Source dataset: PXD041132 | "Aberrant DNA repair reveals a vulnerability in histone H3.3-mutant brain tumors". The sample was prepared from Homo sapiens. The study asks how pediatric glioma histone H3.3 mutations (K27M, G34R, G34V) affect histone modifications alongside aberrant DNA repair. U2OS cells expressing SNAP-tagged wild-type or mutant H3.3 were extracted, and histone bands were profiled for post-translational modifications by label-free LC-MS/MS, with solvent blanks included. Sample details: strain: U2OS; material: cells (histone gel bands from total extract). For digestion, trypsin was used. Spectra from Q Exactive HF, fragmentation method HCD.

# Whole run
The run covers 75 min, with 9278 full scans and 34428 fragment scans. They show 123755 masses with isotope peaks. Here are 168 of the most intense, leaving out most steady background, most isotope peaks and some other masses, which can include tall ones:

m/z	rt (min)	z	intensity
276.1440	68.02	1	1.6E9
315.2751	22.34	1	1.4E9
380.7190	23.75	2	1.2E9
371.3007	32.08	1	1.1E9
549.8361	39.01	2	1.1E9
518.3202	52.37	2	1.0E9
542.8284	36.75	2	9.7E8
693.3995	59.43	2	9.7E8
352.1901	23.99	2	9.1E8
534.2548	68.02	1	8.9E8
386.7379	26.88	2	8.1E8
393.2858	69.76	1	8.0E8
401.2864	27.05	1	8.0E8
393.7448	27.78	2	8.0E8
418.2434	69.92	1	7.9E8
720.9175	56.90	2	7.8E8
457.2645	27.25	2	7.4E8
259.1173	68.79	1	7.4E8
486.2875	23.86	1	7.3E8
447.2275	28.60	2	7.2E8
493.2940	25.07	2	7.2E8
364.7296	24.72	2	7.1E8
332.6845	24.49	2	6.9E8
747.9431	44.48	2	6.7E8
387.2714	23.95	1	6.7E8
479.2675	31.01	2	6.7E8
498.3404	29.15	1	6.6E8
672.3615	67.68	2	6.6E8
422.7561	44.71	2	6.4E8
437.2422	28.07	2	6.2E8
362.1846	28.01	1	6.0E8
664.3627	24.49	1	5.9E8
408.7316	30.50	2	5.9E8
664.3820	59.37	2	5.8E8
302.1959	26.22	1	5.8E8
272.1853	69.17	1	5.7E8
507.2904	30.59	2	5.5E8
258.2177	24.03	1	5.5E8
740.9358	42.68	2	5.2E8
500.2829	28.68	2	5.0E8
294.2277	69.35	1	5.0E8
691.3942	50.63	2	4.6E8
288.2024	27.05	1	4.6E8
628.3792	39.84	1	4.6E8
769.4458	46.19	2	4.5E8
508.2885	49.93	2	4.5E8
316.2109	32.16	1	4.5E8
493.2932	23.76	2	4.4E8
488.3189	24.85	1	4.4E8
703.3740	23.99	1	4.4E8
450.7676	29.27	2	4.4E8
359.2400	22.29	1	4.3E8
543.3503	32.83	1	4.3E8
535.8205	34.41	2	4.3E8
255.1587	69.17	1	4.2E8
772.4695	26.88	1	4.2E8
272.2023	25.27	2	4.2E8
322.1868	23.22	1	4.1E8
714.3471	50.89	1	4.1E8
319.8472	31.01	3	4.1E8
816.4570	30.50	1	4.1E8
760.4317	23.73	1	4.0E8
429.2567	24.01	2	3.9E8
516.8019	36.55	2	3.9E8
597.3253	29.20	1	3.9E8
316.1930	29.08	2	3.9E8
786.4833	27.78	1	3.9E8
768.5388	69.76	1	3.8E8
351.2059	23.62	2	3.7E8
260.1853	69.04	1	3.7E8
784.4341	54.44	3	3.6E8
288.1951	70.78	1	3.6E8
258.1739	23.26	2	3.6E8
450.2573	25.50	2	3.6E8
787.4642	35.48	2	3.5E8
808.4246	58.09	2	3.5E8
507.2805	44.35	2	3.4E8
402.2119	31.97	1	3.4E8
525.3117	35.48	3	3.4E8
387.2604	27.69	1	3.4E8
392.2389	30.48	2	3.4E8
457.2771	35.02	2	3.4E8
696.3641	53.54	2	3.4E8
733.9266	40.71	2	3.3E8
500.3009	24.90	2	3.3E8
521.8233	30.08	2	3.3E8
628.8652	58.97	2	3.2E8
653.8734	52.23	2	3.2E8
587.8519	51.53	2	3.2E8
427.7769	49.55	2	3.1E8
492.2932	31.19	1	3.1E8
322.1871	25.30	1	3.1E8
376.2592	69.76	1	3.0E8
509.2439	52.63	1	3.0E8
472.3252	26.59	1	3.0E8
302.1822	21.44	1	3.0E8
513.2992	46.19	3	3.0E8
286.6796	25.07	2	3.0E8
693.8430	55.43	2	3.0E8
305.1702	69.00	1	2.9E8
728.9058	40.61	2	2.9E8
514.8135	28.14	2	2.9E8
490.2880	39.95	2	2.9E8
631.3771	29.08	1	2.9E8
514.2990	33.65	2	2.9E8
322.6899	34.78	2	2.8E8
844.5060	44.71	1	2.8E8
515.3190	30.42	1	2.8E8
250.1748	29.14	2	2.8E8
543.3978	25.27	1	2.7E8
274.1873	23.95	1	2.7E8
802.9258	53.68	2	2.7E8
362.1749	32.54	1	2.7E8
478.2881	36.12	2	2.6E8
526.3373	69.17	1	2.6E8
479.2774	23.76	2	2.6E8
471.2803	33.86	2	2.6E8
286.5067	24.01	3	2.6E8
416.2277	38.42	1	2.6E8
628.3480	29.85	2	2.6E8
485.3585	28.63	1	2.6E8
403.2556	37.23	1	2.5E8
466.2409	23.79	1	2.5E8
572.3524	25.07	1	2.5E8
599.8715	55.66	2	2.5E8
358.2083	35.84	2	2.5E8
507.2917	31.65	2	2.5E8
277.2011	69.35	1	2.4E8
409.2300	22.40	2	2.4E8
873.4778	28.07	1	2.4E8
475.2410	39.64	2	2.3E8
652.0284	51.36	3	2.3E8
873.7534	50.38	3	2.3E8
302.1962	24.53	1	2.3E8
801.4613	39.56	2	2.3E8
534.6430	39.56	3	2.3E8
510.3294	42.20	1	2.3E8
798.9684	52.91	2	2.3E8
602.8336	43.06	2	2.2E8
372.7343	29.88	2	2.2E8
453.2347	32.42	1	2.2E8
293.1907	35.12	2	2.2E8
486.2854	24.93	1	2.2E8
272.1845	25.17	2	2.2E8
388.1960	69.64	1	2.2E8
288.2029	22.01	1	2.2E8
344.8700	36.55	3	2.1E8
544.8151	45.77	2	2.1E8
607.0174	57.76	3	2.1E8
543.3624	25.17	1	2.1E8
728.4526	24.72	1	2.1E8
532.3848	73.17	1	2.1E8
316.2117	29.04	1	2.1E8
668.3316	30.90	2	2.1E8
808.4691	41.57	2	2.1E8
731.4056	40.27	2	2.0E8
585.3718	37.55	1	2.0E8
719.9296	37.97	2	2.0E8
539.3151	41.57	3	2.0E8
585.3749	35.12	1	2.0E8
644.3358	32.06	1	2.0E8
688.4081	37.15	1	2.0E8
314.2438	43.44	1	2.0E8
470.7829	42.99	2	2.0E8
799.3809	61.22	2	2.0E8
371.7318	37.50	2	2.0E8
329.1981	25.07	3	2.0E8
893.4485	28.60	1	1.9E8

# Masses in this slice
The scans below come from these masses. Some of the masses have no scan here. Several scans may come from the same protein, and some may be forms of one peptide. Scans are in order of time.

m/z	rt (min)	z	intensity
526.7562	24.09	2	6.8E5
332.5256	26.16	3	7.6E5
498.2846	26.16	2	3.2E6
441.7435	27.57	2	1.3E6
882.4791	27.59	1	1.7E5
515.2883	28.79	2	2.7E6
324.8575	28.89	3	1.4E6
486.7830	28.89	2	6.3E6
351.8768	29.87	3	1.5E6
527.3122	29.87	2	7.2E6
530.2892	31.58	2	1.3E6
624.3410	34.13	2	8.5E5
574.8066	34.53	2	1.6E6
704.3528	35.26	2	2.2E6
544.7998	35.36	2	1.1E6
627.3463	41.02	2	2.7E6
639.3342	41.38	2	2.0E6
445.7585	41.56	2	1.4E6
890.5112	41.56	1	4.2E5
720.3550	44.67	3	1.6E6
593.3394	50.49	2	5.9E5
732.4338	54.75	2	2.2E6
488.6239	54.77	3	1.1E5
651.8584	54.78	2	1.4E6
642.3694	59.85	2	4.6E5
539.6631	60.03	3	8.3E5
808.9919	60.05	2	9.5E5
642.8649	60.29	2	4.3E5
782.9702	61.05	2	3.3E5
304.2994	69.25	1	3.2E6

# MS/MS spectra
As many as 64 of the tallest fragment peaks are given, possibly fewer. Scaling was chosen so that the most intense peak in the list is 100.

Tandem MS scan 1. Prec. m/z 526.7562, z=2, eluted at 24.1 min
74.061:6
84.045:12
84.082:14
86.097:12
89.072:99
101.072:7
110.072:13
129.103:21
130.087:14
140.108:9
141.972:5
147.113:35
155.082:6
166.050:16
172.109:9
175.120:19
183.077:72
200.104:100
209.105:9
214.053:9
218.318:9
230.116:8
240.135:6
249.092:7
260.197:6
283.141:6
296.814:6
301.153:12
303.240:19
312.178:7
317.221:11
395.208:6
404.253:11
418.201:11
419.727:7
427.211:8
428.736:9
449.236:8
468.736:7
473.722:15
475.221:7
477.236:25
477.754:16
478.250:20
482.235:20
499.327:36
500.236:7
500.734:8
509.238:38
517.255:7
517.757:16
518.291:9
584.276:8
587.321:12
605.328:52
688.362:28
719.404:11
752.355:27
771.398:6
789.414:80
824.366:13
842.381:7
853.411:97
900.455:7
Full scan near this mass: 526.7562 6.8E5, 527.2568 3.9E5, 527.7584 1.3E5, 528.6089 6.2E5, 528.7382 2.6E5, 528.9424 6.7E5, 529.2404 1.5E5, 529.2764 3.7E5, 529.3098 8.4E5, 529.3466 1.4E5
Peptide matches:
#1 AQTM[Oxidation]SNSGIK | 0.99
Protein: Aminoacyl tRNA synthase complex-interacting multifunctional protein 1 (AIMP1, Q12904)
Explained peaks: 74.061 -> imm T, 84.045 -> imm Q-NH3, 84.082 -> imm K-NH3, 86.097 -> imm L/I, 101.072 -> imm Q, 129.103 -> y1-H2O, 130.087 -> y1-NH3, 147.113 -> y1, 172.109 -> a2, 183.077 -> b2-NH3, 200.104 -> b2, 230.116 -> int QT, 249.092 -> int TM[Oxidation], 260.197 -> y2, 283.141 -> b3-H2O, 301.153 -> b3, 317.221 -> y3, 395.208 -> y8-CH4SO 2+, 404.253 -> y4, 418.201 -> y8-H2O 2+, 427.211 -> y8 2+, 482.235 -> y9-H2O 2+, 517.757 -> parent-H2O 2+, 518.291 -> y5, 587.321 -> y6-H2O, 605.328 -> y6, 688.362 -> y7-CH4SO, 752.355 -> y7, 789.414 -> y8-CH4SO, 853.411 -> y8

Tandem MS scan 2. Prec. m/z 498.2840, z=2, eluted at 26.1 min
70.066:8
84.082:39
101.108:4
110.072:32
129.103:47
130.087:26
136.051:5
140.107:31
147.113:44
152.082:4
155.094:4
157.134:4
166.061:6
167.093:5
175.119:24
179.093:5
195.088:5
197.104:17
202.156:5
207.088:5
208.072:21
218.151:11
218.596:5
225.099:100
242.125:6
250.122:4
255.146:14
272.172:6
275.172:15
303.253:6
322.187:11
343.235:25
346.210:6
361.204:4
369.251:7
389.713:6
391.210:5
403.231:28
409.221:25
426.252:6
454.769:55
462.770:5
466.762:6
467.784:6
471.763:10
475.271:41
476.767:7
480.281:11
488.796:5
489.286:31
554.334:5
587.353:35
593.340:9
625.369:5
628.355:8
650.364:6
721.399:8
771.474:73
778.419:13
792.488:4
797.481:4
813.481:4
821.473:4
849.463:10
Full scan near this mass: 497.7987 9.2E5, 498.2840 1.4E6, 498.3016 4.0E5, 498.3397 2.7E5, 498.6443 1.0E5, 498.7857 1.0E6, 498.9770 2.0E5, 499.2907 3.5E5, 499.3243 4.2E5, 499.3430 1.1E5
Peptide matches:
#1 SHK[Propionyl]K[Propionyl]GAGAK | 0.90
Protein: Histone H1.10 (H1-10, Q92522)
Explained peaks: 84.082 -> imm K-NH3, 101.108 -> imm K, 110.072 -> imm H, 129.103 -> y1-H2O, 130.087 -> y1-NH3, 147.113 -> y1, 197.104 -> a2, 207.088 -> b2-H2O, 218.151 -> y2, 225.099 -> b2, 275.172 -> y3, 322.187 -> int HK[Propionyl], 346.210 -> y4, 361.204 -> b6 2+, 369.251 -> int K[Propionyl]K[Propionyl], 389.713 -> b7 2+, 391.210 -> b3-H2O, 403.231 -> y5, 409.221 -> b3, 454.769 -> y8 2+, 489.286 -> parent-H2O 2+, 587.353 -> y6, 593.340 -> b4, 650.364 -> b5, 721.399 -> b6, 771.474 -> y7, 778.419 -> b7, 849.463 -> b8

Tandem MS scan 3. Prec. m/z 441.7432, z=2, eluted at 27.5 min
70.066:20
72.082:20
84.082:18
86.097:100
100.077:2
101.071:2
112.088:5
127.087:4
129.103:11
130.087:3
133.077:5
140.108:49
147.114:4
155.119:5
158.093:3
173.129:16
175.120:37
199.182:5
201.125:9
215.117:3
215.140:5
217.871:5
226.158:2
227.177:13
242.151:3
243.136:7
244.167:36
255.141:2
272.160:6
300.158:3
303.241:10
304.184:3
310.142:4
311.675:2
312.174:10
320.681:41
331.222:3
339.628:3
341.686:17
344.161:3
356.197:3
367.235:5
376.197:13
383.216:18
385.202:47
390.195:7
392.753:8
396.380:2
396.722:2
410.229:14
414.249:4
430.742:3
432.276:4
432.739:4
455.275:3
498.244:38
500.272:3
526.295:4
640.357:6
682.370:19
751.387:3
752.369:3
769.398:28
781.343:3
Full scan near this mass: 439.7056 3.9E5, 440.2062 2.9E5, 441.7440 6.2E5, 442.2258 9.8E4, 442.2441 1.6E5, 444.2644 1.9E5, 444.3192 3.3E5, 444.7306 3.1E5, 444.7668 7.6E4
Peptide matches:
#1 LSK[Propionyl]DAHR | 0.90
Protein: NADPH--cytochrome P450 reductase (POR, P16435)
Explained peaks: 86.097 -> imm L/I, 112.088 -> imm R-NH3, 158.093 -> y1-NH3, 173.129 -> a2, 175.120 -> y1, 201.125 -> b2, 244.167 -> int SK[Propionyl]-CO, 272.160 -> int SK[Propionyl], 300.158 -> int K[Propionyl]D, 341.686 -> y5 2+, 367.235 -> b3-H2O, 376.197 -> y6-H2O 2+, 383.216 -> y3, 385.202 -> y6 2+, 432.739 -> parent-H2O 2+, 498.244 -> y4, 500.272 -> b4, 682.370 -> y5, 751.387 -> y6-H2O, 752.369 -> y6-NH3, 769.398 -> y6

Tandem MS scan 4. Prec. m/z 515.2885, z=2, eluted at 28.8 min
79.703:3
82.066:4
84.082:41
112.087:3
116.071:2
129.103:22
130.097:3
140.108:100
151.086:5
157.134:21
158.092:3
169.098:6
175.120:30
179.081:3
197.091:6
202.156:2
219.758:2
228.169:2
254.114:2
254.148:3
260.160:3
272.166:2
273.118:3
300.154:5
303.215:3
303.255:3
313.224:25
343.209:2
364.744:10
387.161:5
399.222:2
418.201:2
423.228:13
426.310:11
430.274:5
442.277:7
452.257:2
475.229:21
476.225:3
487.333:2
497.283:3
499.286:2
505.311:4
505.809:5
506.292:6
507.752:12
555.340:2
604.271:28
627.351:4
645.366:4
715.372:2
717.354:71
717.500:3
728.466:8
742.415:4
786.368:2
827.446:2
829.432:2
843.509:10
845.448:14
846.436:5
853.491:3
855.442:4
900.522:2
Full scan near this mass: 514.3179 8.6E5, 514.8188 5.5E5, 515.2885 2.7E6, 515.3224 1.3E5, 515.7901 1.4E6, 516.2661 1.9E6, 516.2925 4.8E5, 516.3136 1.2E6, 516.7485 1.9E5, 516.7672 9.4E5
Peptide matches: not identified

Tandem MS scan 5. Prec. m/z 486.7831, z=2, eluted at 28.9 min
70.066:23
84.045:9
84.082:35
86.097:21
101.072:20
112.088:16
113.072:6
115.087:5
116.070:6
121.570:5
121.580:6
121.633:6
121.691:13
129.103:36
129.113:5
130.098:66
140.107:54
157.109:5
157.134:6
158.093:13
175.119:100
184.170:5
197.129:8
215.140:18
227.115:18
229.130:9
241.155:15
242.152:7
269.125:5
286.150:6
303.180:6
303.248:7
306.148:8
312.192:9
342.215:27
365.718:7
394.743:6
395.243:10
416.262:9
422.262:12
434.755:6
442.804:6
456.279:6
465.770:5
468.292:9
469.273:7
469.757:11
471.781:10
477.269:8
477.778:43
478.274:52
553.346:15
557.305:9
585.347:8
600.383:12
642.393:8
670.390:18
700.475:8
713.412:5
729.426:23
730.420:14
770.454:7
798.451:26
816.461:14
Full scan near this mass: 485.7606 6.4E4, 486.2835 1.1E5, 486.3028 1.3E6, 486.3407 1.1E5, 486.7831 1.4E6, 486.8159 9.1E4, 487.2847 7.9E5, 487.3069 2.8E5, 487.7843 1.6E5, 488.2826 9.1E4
Peptide matches:
#1 SREK[Propionyl]LQR | 0.90
Protein: Saccharopine dehydrogenase-like oxidoreductase (SCCPDH, Q8NBX0)
Explained peaks: 84.045 -> imm E-H2O, 86.097 -> imm L/I, 101.072 -> imm Q, 112.088 -> imm R-NH3, 129.113 -> imm R, 157.109 -> y1-H2O, 158.093 -> y1-NH3, 175.119 -> y1, 227.115 -> b2-NH3, 286.150 -> y2-NH3, 303.180 -> y2, 416.262 -> y3, 434.755 -> y6-NH3 2+, 477.778 -> parent-H2O 2+, 478.274 -> parent-NH3 2+, 557.305 -> b4, 600.383 -> y4, 642.393 -> a5, 670.390 -> b5, 729.426 -> y5, 770.454 -> a6, 798.451 -> b6

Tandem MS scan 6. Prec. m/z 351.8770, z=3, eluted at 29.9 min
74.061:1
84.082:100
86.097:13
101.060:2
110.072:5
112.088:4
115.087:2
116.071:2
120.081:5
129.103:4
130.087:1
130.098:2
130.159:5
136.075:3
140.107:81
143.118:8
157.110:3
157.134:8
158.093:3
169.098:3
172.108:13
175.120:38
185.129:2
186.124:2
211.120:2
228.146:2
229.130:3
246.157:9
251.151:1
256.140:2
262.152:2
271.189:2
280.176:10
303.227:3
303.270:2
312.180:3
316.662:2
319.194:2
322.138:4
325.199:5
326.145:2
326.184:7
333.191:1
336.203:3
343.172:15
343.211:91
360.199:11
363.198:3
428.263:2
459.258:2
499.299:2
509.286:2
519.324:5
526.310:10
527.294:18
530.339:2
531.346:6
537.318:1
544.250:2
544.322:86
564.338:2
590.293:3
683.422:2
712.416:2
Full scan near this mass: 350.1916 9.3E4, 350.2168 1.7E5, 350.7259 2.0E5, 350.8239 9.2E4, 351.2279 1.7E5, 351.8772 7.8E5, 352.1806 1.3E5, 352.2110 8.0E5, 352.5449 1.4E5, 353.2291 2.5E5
Peptide matches:
#1 RADK[Propionyl]K[Propionyl]PAR | 0.90
Protein: Histone H1.10 (H1-10, Q92522)
Explained peaks: 112.088 -> imm R-NH3, 157.110 -> y1-H2O, 158.093 -> y1-NH3, 172.108 -> y3 2+, 175.120 -> y1, 211.120 -> b2-NH3, 228.146 -> b2, 229.130 -> y2-NH3, 246.157 -> y2, 325.199 -> y3-H2O, 326.145 -> b3-NH3, 326.184 -> y3-NH3, 343.172 -> b3, 343.211 -> y3, 499.299 -> a4, 509.286 -> b4-H2O, 527.294 -> b4

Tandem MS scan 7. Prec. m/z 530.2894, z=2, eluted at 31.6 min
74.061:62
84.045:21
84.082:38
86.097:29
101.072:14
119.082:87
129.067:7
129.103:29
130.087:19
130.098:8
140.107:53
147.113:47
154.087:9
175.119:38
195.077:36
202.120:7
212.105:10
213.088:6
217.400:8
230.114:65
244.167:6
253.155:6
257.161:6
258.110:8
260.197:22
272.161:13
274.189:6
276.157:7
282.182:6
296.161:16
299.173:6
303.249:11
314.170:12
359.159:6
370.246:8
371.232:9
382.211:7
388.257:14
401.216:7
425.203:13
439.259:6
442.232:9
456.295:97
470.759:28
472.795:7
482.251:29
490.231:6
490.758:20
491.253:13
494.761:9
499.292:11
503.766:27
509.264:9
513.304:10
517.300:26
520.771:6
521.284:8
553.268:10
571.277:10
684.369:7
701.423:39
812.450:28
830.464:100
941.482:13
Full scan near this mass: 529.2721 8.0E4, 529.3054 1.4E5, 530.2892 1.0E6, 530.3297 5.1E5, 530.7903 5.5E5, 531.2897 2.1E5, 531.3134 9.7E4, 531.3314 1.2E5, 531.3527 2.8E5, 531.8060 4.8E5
Peptide matches:
#1 TQEK[Propionyl]EQIK | 0.90
Protein: Keratin, type II cytoskeletal 8 (KRT8, P05787) (or a close relative)
Explained peaks: 74.061 -> a1, 84.045 -> imm E-H2O, 84.082 -> imm K-NH3, 86.097 -> imm L/I, 101.072 -> imm Q, 129.103 -> y1-H2O, 130.087 -> y1-NH3, 147.113 -> y1, 202.120 -> a2, 212.105 -> b2-H2O, 213.088 -> b2-NH3, 230.114 -> b2, 258.110 -> int QE, 260.197 -> y2, 296.161 -> int EK[Propionyl]-H2O, 314.170 -> int EK[Propionyl], 359.159 -> b3, 370.246 -> y3-H2O, 371.232 -> y3-NH3, 388.257 -> y3, 442.232 -> int QEK[Propionyl], 470.759 -> y7-H2O 2+, 499.292 -> y4-H2O, 517.300 -> y4, 521.284 -> parent-H2O 2+, 571.277 -> int QEK[Propionyl]E, 701.423 -> y5, 812.450 -> y6-H2O, 830.464 -> y6

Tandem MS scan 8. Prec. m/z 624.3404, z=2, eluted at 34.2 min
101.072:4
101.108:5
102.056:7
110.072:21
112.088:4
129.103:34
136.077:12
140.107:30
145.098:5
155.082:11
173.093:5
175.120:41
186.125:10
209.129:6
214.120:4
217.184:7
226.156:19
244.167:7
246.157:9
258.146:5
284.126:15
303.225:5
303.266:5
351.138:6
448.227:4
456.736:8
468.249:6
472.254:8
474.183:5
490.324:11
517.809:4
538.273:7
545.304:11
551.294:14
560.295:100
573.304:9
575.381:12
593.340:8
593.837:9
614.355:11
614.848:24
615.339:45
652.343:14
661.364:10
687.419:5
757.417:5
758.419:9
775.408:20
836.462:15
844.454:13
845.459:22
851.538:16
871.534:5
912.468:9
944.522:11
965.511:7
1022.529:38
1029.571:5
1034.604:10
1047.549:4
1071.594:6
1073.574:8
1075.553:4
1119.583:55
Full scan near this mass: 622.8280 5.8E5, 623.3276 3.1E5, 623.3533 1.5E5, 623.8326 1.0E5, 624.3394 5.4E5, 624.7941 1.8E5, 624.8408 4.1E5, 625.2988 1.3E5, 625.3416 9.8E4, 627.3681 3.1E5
Peptide matches:
#1 KPGEK[Propionyl]TFTQR | 0.90
Protein: Non-POU domain-containing octamer-binding protein (NONO, Q15233)
Explained peaks: 101.072 -> imm Q, 101.108 -> a1, 102.056 -> imm E, 112.088 -> imm R-NH3, 155.082 -> int PG, 175.120 -> y1, 209.129 -> b2-NH3, 226.156 -> b2, 284.126 -> int PGE, 468.249 -> int PGEK[Propionyl], 551.294 -> y4, 560.295 -> y9 2+, 615.339 -> parent-H2O 2+, 652.343 -> y5, 836.462 -> y6, 844.454 -> b7, 965.511 -> y7, 1022.529 -> y8, 1073.574 -> b9, 1119.583 -> y9

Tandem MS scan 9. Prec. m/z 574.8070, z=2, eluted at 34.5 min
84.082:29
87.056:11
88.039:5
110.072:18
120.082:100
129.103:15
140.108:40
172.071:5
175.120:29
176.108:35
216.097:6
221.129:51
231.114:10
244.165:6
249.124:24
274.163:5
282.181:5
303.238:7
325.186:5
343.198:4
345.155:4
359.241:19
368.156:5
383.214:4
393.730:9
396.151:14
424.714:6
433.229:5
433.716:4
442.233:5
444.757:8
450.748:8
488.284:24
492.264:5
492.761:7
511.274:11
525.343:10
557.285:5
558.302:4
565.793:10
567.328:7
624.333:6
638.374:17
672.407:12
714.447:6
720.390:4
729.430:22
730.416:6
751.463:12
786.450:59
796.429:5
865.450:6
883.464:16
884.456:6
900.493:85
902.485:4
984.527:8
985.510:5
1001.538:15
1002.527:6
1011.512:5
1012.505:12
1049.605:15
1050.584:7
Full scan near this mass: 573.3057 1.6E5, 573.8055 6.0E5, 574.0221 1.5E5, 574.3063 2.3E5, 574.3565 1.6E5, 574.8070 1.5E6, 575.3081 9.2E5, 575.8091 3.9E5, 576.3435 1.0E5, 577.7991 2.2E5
Peptide matches:
#1 FTNGGK[Propionyl]EK[Propionyl]R | 0.90
Protein: NADH dehydrogenase [ubiquinone] 1 alpha subcomplex subunit 1 (NDUFA1, O15239)
Explained peaks: 87.056 -> imm N, 120.082 -> imm F, 172.071 -> int NG, 175.120 -> y1, 216.097 -> int TN, 221.129 -> a2, 231.114 -> b2-H2O, 249.124 -> b2, 345.155 -> b3-H2O, 359.241 -> y2, 393.730 -> y6 2+, 442.233 -> y7-NH3 2+, 450.748 -> y7 2+, 488.284 -> y3, 492.264 -> y8-H2O 2+, 492.761 -> y8-NH3 2+, 672.407 -> y4, 729.430 -> y5, 786.450 -> y6, 883.464 -> y7-NH3, 900.493 -> y7, 1001.538 -> y8

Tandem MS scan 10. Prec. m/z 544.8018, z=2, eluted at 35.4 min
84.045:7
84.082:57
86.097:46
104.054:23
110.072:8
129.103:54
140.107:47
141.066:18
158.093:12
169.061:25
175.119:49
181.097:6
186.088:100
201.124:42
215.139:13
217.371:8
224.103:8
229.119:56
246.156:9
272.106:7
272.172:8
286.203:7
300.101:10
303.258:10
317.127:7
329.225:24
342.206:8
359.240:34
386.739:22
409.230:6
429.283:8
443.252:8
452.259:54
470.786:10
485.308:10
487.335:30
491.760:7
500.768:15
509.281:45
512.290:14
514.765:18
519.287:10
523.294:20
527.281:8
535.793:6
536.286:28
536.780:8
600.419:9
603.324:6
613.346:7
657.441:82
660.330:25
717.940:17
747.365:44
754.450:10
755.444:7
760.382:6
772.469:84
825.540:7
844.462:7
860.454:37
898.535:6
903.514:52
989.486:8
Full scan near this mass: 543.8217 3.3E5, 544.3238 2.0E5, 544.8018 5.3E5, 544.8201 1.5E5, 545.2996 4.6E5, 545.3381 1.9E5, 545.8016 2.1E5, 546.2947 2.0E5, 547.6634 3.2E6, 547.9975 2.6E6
Peptide matches:
#1 ANMDGLKK[Propionyl]R | 0.85
Protein: Signal recognition particle 14 kDa protein (SRP14, P37108)
Explained peaks: 84.082 -> imm K-NH3, 86.097 -> imm L/I, 104.054 -> imm M, 158.093 -> a2, 169.061 -> b2-NH3, 175.119 -> y1, 186.088 -> b2, 300.101 -> b3-NH3, 317.127 -> b3, 329.225 -> y5 2+, 359.240 -> y2, 386.739 -> y6 2+, 443.252 -> y7-H2O 2+, 452.259 -> y7 2+, 487.335 -> y3, 500.768 -> y8-NH3 2+, 509.281 -> y8 2+, 535.793 -> parent-H2O 2+, 536.286 -> parent-NH3 2+, 600.419 -> y4, 657.441 -> y5, 755.444 -> y6-NH3, 772.469 -> y6, 903.514 -> y7

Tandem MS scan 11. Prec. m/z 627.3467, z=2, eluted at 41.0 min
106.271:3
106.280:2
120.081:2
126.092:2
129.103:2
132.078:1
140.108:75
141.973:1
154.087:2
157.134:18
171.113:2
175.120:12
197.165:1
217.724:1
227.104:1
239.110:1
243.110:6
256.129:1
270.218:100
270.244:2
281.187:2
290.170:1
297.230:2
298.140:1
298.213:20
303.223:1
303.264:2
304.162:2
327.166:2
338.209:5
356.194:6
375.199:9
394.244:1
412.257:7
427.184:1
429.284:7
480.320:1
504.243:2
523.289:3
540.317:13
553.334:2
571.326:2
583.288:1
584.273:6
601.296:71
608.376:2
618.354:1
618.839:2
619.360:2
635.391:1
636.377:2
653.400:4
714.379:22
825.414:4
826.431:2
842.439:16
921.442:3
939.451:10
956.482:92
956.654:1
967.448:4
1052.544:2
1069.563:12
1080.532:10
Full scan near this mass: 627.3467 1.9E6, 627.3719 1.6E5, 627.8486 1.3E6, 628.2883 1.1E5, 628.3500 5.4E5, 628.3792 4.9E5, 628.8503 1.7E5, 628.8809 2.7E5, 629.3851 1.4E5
Peptide matches:
#1 K[Propionyl]INQLPEAER | 0.85
Protein: Transmembrane protein 126A (TMEM126A, Q9H061)
Explained peaks: 157.134 -> a1, 175.120 -> y1, 227.104 -> int PE, 243.110 -> int NQ, 270.218 -> a2, 281.187 -> b2-NH3, 298.140 -> int PEA, 298.213 -> b2, 304.162 -> y2, 356.194 -> int INQ, 375.199 -> y3, 394.244 -> b3-H2O, 412.257 -> b3, 427.184 -> int PEAE, 504.243 -> y4, 523.289 -> b4-NH3, 540.317 -> b4, 583.288 -> y5-H2O, 584.273 -> y5-NH3, 601.296 -> y5, 618.839 -> parent-NH3 2+, 635.391 -> b5-H2O, 636.377 -> b5-NH3, 653.400 -> b5, 714.379 -> y6, 825.414 -> y7-NH3, 842.439 -> y7, 939.451 -> y8-NH3, 956.482 -> y8, 1052.544 -> y9-NH3, 1069.563 -> y9

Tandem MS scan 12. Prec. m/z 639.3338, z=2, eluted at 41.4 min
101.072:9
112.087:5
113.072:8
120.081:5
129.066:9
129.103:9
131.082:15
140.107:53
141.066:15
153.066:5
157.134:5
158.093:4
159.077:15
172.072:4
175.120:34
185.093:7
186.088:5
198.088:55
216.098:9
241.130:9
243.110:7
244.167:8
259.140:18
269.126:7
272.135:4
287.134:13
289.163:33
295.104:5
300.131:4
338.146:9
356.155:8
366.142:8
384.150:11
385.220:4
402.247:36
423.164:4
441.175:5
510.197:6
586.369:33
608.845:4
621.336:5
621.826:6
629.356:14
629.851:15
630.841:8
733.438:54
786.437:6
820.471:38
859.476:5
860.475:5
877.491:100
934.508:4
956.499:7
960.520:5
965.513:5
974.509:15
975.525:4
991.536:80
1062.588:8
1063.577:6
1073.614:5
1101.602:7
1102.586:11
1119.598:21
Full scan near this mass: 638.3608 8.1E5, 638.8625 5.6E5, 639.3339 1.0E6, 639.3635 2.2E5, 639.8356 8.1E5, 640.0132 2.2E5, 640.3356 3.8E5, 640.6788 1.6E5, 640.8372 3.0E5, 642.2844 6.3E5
Peptide matches:
#1 GTGANGSFK[Propionyl]LNR | 0.90
Protein: Histone H1.10 (H1-10, Q92522)
Explained peaks: 101.072 -> int GA-CO, 112.087 -> imm R-NH3, 120.081 -> imm F, 129.066 -> int GA, 131.082 -> a2, 141.066 -> b2-H2O, 158.093 -> y1-NH3, 159.077 -> b2, 172.072 -> int NG, 175.120 -> y1, 186.088 -> int AN, 198.088 -> b3-H2O, 216.098 -> b3, 243.110 -> int GAN, 259.140 -> a4, 269.126 -> b4-H2O, 272.135 -> y2-NH3, 287.134 -> b4, 289.163 -> y2, 300.131 -> int GANG, 384.150 -> b5-NH3, 385.220 -> y3-NH3, 402.247 -> y3, 441.175 -> b6-NH3, 586.369 -> y4, 733.438 -> y5, 820.471 -> y6, 859.476 -> y7-H2O, 860.475 -> y7-H2O iso1, 877.491 -> y7, 974.509 -> y8-NH3, 991.536 -> y8, 1119.598 -> y10

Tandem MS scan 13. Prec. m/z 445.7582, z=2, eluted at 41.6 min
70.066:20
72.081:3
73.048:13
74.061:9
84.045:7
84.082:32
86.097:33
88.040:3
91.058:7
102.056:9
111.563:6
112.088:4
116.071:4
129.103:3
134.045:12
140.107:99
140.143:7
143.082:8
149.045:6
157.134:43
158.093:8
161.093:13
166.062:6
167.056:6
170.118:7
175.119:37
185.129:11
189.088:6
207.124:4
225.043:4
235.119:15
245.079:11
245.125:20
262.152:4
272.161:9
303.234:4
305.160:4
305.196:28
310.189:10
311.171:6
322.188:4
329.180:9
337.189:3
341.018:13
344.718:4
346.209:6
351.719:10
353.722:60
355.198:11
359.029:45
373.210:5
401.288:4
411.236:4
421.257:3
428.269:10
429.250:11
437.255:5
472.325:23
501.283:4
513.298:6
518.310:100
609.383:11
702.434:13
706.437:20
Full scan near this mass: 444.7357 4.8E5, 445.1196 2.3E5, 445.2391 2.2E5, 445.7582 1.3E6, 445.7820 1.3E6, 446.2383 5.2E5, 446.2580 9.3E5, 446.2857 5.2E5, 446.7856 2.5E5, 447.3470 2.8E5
Peptide matches:
#1 TSK[Propionyl]PVFR | 0.90
Protein: Transmembrane protein 126A (TMEM126A, Q9H061)
Explained peaks: 70.066 -> imm P, 72.081 -> imm V, 74.061 -> a1, 112.088 -> imm R-NH3, 158.093 -> y1-NH3, 161.093 -> a2, 175.119 -> y1, 189.088 -> b2, 305.160 -> y2-NH3, 322.188 -> y2, 351.719 -> y5 2+, 355.198 -> b3-H2O, 373.210 -> b3, 421.257 -> y3, 501.283 -> y4-NH3, 518.310 -> y4, 702.434 -> y5

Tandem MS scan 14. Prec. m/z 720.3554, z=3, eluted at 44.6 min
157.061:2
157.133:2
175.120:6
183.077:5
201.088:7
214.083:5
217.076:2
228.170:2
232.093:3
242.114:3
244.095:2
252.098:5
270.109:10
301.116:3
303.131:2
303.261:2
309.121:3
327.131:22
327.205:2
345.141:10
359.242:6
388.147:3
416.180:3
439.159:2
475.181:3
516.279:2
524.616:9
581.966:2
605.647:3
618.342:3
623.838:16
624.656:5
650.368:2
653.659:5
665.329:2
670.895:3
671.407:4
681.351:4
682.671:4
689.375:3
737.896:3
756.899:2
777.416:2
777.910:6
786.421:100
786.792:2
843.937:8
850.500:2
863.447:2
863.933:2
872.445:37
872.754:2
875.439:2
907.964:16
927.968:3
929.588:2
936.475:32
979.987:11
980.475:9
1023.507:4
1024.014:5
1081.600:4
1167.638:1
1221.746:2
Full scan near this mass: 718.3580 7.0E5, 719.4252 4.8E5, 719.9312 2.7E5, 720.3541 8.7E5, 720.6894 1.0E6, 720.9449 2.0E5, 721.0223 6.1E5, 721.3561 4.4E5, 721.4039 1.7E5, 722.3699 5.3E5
Peptide matches:
#1 [Acetyl]-ASSGAGDPLDSKRGEAPFAQR | 0.99
Protein: Cytochrome c oxidase assembly factor 3 homolog, mitochondrial (COA3, Q9Y2R0)
Explained peaks: 175.120 -> y1, 183.077 -> b2-H2O, 201.088 -> b2, 214.083 -> int SSG-H2O, 232.093 -> int SSG, 244.095 -> int AGD, 270.109 -> b3-H2O, 301.116 -> int GAGD, 303.131 -> int SSGA, 327.131 -> b4-H2O, 345.141 -> b4, 416.180 -> b5, 516.279 -> y9 2+, 618.342 -> y5, 623.838 -> y11 2+, 624.656 -> y18 3+, 653.659 -> y19 3+, 681.351 -> y12 2+, 682.671 -> y20 3+, 689.375 -> y6, 737.896 -> y13 2+, 777.416 -> y14-H2O 2+, 777.910 -> y14-NH3 2+, 786.421 -> y14 2+, 843.937 -> y15 2+, 863.447 -> y16-H2O 2+, 863.933 -> y16-NH3 2+, 872.445 -> y16 2+, 875.439 -> y8, 907.964 -> y17 2+, 927.968 -> y18-NH3 2+, 936.475 -> y18 2+, 979.987 -> y19 2+, 1023.507 -> y20 2+, 1024.014 -> y20 2+ iso1

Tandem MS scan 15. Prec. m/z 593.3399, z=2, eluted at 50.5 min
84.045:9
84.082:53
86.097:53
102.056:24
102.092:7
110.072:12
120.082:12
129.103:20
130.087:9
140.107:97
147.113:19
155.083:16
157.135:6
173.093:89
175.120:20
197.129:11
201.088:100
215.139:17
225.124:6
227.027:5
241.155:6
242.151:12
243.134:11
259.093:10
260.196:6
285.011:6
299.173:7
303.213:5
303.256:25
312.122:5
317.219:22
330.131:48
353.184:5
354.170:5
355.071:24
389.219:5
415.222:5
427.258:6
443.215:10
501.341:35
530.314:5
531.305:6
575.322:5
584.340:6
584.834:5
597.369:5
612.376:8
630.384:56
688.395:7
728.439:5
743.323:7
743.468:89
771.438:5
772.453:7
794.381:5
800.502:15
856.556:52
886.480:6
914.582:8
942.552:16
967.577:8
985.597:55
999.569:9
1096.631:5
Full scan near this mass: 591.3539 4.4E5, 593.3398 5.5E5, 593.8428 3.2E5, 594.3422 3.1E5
Peptide matches:
#1 AEEILEK[Propionyl]GLK | 0.90
Protein: Large ribosomal subunit protein uL5 (RPL11, P62913)
Explained peaks: 84.045 -> imm E-H2O, 84.082 -> imm K-NH3, 86.097 -> imm L/I, 102.056 -> imm E, 129.103 -> y1-H2O, 130.087 -> y1-NH3, 147.113 -> y1, 173.093 -> a2, 201.088 -> b2, 215.139 -> int EI-CO, 225.124 -> int EI-H2O, 242.151 -> int K[Propionyl]G, 243.134 -> int EI, 259.093 -> int EE, 260.196 -> y2, 312.122 -> b3-H2O, 317.219 -> y3, 330.131 -> b3, 415.222 -> a4, 427.258 -> int LEK[Propionyl], 443.215 -> b4, 501.341 -> y4, 584.340 -> parent-H2O 2+, 584.834 -> parent-NH3 2+, 612.376 -> y5-H2O, 630.384 -> y5, 743.468 -> y6, 856.556 -> y7, 967.577 -> y8-H2O, 985.597 -> y8, 1096.631 -> y9-H2O

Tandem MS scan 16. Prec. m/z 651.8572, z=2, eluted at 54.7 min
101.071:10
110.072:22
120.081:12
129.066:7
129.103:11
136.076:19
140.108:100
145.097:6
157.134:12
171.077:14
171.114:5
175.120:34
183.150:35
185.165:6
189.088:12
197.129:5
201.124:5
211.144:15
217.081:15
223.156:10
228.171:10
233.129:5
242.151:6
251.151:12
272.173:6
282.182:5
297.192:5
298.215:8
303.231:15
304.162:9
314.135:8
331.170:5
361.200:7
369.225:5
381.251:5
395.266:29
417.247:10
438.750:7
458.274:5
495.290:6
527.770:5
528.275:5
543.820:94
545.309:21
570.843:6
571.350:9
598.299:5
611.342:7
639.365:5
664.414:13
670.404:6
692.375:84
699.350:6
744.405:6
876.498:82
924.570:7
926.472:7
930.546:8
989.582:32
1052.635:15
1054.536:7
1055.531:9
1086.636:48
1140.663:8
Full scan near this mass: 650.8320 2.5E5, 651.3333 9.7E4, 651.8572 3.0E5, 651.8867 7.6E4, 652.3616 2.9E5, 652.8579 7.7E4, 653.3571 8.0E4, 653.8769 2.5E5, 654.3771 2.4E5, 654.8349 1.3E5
Peptide matches:
#1 TDPLK[Propionyl]FQIER | 0.90
Protein: Large ribosomal subunit protein bL19m (MRPL19, P49406)
Explained peaks: 101.071 -> imm Q, 120.081 -> imm F, 175.120 -> y1, 183.150 -> int PL-CO, 189.088 -> a2, 211.144 -> int PL, 217.081 -> b2, 242.151 -> int QI, 298.215 -> int LK[Propionyl], 304.162 -> y2, 314.135 -> b3, 395.266 -> int PLK[Propionyl], 417.247 -> y3, 438.750 -> y6 2+, 495.290 -> y7 2+, 528.275 -> y4-NH3, 543.820 -> y8 2+, 545.309 -> y4, 611.342 -> b5, 692.375 -> y5, 876.498 -> y6, 989.582 -> y7, 1086.636 -> y8

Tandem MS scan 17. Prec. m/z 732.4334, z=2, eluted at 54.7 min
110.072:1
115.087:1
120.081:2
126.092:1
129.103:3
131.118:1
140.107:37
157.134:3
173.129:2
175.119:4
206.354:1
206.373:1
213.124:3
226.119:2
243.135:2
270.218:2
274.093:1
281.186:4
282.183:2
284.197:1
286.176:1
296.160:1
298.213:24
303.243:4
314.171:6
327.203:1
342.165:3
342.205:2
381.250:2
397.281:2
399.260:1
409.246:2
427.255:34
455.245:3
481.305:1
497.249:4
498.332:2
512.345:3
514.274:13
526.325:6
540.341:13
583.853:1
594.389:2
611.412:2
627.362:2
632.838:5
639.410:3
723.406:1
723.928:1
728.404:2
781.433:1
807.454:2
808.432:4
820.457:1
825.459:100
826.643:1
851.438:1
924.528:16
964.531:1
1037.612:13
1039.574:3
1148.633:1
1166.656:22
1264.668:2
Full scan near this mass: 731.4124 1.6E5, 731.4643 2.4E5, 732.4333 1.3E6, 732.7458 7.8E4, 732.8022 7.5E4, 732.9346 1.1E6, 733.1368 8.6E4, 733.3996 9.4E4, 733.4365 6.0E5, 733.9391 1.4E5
Peptide matches:
#1 LK[Propionyl]ELVPTLPQNR | 0.90
Protein: DNA-binding protein inhibitor ID-1 (ID1, P41134)
Explained peaks: 175.119 -> y1, 226.119 -> int PQ, 243.135 -> int EL, 270.218 -> a2, 281.186 -> b2-NH3, 286.176 -> int K[Propionyl]E-CO, 296.160 -> int K[Propionyl]E-H2O, 298.213 -> b2, 314.171 -> int K[Propionyl]E, 342.205 -> int ELV, 399.260 -> a3, 409.246 -> b3-H2O, 427.255 -> b3, 497.249 -> y4-NH3, 512.345 -> a4, 514.274 -> y4, 526.325 -> int K[Propionyl]ELV, 540.341 -> b4, 611.412 -> a5, 627.362 -> y5, 639.410 -> b5, 723.928 -> parent-NH3 2+, 728.404 -> y6, 807.454 -> y7-H2O, 808.432 -> y7-NH3, 825.459 -> y7, 924.528 -> y8, 1037.612 -> y9, 1166.656 -> y10

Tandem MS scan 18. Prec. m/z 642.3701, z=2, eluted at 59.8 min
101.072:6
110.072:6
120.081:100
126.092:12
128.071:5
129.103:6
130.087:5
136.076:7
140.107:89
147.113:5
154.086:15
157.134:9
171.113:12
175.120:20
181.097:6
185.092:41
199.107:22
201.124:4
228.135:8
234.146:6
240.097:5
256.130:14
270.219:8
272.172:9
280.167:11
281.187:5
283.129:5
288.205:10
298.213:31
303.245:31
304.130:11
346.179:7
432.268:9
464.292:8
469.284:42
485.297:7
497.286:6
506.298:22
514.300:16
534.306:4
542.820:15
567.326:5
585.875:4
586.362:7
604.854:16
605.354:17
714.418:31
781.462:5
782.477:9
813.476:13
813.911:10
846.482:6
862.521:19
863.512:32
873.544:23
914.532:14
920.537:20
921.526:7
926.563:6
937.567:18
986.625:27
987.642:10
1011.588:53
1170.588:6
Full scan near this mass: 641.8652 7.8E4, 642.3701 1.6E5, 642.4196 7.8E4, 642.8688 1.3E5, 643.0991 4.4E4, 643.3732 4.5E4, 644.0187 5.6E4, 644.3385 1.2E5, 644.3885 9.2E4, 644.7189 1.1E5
Peptide matches: no confident match

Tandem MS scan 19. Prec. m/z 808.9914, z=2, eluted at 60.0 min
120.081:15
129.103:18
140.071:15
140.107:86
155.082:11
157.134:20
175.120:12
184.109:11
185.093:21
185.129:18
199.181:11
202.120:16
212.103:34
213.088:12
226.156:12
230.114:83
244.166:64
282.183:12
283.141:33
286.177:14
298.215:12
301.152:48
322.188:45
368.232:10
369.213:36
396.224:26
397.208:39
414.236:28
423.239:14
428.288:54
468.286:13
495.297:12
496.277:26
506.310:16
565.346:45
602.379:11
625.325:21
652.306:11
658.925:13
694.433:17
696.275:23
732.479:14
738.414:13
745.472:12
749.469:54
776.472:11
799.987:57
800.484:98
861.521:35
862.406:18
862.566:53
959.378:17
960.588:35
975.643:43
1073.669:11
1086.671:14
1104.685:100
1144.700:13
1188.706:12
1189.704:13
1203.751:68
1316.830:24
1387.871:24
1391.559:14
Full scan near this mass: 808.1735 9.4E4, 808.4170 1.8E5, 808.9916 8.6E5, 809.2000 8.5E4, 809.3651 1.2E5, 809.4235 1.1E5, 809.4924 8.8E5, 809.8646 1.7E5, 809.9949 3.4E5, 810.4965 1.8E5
Peptide matches:
#1 QTALVELLK[Propionyl]HK[Propionyl]PK | 0.90
Protein: Albumin (ALB, P02769, Bos taurus), a common contaminant
Explained peaks: 129.103 -> y1-H2O, 157.134 -> int AL-CO, 185.129 -> int AL, 202.120 -> a2, 212.103 -> b2-H2O, 213.088 -> b2-NH3, 226.156 -> y2-H2O, 230.114 -> b2, 244.166 -> y2, 282.183 -> int K[Propionyl]P, 283.141 -> b3-H2O, 286.177 -> int TAL, 298.215 -> int LK[Propionyl], 301.152 -> b3, 322.188 -> int K[Propionyl]H, 396.224 -> b4-H2O, 397.208 -> b4-NH3, 414.236 -> b4, 428.288 -> y3, 495.297 -> b5-H2O, 496.277 -> b5-NH3, 506.310 -> int K[Propionyl]HK[Propionyl], 565.346 -> y4, 602.379 -> y9 2+, 625.325 -> b6-NH3, 658.925 -> y10 2+, 694.433 -> y11 2+, 738.414 -> b7-NH3, 749.469 -> y5, 799.987 -> parent-H2O 2+, 800.484 -> parent-NH3 2+, 975.643 -> y7, 1086.671 -> y8-H2O, 1104.685 -> y8, 1189.704 -> b10, 1203.751 -> y9, 1316.830 -> y10, 1387.871 -> y11

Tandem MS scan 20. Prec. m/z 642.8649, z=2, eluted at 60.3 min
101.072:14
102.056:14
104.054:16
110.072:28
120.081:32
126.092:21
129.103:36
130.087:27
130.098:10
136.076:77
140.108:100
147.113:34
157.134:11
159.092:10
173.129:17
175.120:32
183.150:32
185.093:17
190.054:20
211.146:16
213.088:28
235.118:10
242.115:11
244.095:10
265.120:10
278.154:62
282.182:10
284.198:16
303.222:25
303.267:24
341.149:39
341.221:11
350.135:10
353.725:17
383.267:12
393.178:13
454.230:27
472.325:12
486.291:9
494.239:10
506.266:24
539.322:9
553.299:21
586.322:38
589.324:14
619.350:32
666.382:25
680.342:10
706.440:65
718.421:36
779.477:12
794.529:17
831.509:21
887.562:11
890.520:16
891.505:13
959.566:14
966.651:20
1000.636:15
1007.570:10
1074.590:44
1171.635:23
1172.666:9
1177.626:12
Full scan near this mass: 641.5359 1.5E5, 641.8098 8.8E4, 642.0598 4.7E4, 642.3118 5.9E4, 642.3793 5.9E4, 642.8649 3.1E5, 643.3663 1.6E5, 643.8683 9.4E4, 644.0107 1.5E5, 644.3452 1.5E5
Peptide matches:
#1 IPDQLVILDMK | 0.99
Protein: Transmembrane emp24 domain-containing protein 10 (TMED10, P49755)
Explained peaks: 101.072 -> imm Q, 104.054 -> imm M, 129.103 -> y1-H2O, 130.087 -> y1-NH3, 147.113 -> y1, 183.150 -> a2, 211.146 -> b2, 278.154 -> y2, 341.149 -> int PDQ, 341.221 -> int QLV, 393.178 -> y3, 454.230 -> b4, 506.266 -> y4, 553.299 -> int PDQLV, 586.322 -> y10 2+, 619.350 -> y5, 666.382 -> b6, 718.421 -> y6, 779.477 -> b7, 831.509 -> y7, 959.566 -> y8, 1007.570 -> b9, 1074.590 -> y9, 1171.635 -> y10

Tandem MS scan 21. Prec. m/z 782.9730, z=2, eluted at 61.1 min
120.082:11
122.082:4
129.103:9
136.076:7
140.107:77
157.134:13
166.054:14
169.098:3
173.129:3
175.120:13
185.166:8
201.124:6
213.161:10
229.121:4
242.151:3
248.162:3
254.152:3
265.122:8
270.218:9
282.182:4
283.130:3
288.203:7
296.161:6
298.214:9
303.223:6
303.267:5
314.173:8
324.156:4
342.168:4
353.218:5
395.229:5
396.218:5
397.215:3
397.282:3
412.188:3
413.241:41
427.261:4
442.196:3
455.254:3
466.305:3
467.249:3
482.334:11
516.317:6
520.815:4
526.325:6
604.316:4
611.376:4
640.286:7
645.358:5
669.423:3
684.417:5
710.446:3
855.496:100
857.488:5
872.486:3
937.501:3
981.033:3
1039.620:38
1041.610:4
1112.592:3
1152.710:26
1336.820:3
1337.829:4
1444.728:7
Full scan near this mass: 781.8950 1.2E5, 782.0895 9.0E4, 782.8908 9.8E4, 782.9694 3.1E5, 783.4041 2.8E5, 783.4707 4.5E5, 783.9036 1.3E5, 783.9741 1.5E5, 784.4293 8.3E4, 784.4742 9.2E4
Peptide matches:
#1 VEK[Propionyl]LK[Propionyl]PLEVELR | 0.90
Protein: Transmembrane emp24 domain-containing protein 10 (TMED10, P49755)
Explained peaks: 175.120 -> y1, 201.124 -> a2, 229.121 -> b2, 270.218 -> int K[Propionyl]L-CO, 282.182 -> int K[Propionyl]P, 288.203 -> y2, 296.161 -> int EK[Propionyl]-H2O, 298.214 -> int K[Propionyl]L, 314.173 -> int EK[Propionyl], 395.229 -> b3-H2O, 396.218 -> b3-NH3, 413.241 -> b3, 482.334 -> int K[Propionyl]LK[Propionyl], 516.317 -> y4, 526.325 -> b4, 611.376 -> int EK[Propionyl]LK[Propionyl], 645.358 -> y5, 710.446 -> b5, 855.496 -> y7, 1039.620 -> y8, 1152.710 -> y9, 1336.820 -> y10, 1337.829 -> y10 iso1

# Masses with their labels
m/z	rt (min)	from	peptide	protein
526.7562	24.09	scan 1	AQTM[Oxidation]SNSGIK	AIMP1
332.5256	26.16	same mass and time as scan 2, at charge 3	SHK[Propionyl]K[Propionyl]GAGAK	H1-10
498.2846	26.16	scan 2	SHK[Propionyl]K[Propionyl]GAGAK	H1-10
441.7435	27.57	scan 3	LSK[Propionyl]DAHR	POR
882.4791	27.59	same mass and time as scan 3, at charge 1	LSK[Propionyl]DAHR	POR
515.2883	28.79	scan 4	unknown	-
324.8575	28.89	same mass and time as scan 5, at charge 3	SREK[Propionyl]LQR	SCCPDH
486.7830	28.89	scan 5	SREK[Propionyl]LQR	SCCPDH
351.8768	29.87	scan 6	RADK[Propionyl]K[Propionyl]PAR	H1-10
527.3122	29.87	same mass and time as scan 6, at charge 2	RADK[Propionyl]K[Propionyl]PAR	H1-10
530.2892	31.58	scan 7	TQEK[Propionyl]EQIK	KRT8 (or a close relative)
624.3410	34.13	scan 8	KPGEK[Propionyl]TFTQR	NONO
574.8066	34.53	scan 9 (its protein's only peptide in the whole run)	FTNGGK[Propionyl]EK[Propionyl]R	NDUFA1 (rests on one peptide)
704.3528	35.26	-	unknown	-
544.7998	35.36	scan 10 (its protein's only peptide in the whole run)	ANMDGLKK[Propionyl]R	SRP14 (rests on one peptide)
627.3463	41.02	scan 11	K[Propionyl]INQLPEAER	TMEM126A
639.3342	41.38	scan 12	GTGANGSFK[Propionyl]LNR	H1-10
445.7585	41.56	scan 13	TSK[Propionyl]PVFR	TMEM126A
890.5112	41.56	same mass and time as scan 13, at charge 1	TSK[Propionyl]PVFR	TMEM126A
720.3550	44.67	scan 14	[Acetyl]-ASSGAGDPLDSKRGEAPFAQR	COA3
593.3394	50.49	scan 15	AEEILEK[Propionyl]GLK	RPL11
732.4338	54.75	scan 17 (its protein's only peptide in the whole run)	LK[Propionyl]ELVPTLPQNR	ID1 (rests on one peptide)
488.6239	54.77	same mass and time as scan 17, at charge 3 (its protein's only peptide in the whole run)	LK[Propionyl]ELVPTLPQNR	ID1 (rests on one peptide)
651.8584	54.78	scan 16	TDPLK[Propionyl]FQIER	MRPL19
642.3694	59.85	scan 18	unknown	-
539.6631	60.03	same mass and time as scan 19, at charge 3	QTALVELLK[Propionyl]HK[Propionyl]PK	ALB of Bos taurus, a contaminant
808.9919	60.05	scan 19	QTALVELLK[Propionyl]HK[Propionyl]PK	ALB of Bos taurus, a contaminant
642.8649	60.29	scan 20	IPDQLVILDMK	TMED10
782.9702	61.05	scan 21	VEK[Propionyl]LK[Propionyl]PLEVELR	TMED10
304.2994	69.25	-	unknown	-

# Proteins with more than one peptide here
- Scans 2, 6 and 12: 3 peptides of Histone H1.10 (H1-10, Q92522). These scans cover residues 107-118, 156-163 and 171-179 of its 213 residues.
- Scans 11 and 13: 2 peptides of Transmembrane protein 126A (TMEM126A, Q9H061). These scans cover residues 20-29 and 151-157 of its 195 residues.
- Scans 20 and 21: 2 peptides of Transmembrane emp24 domain-containing protein 10 (TMED10, P49755). These scans cover residues 117-127 and 141-152 of its 219 residues.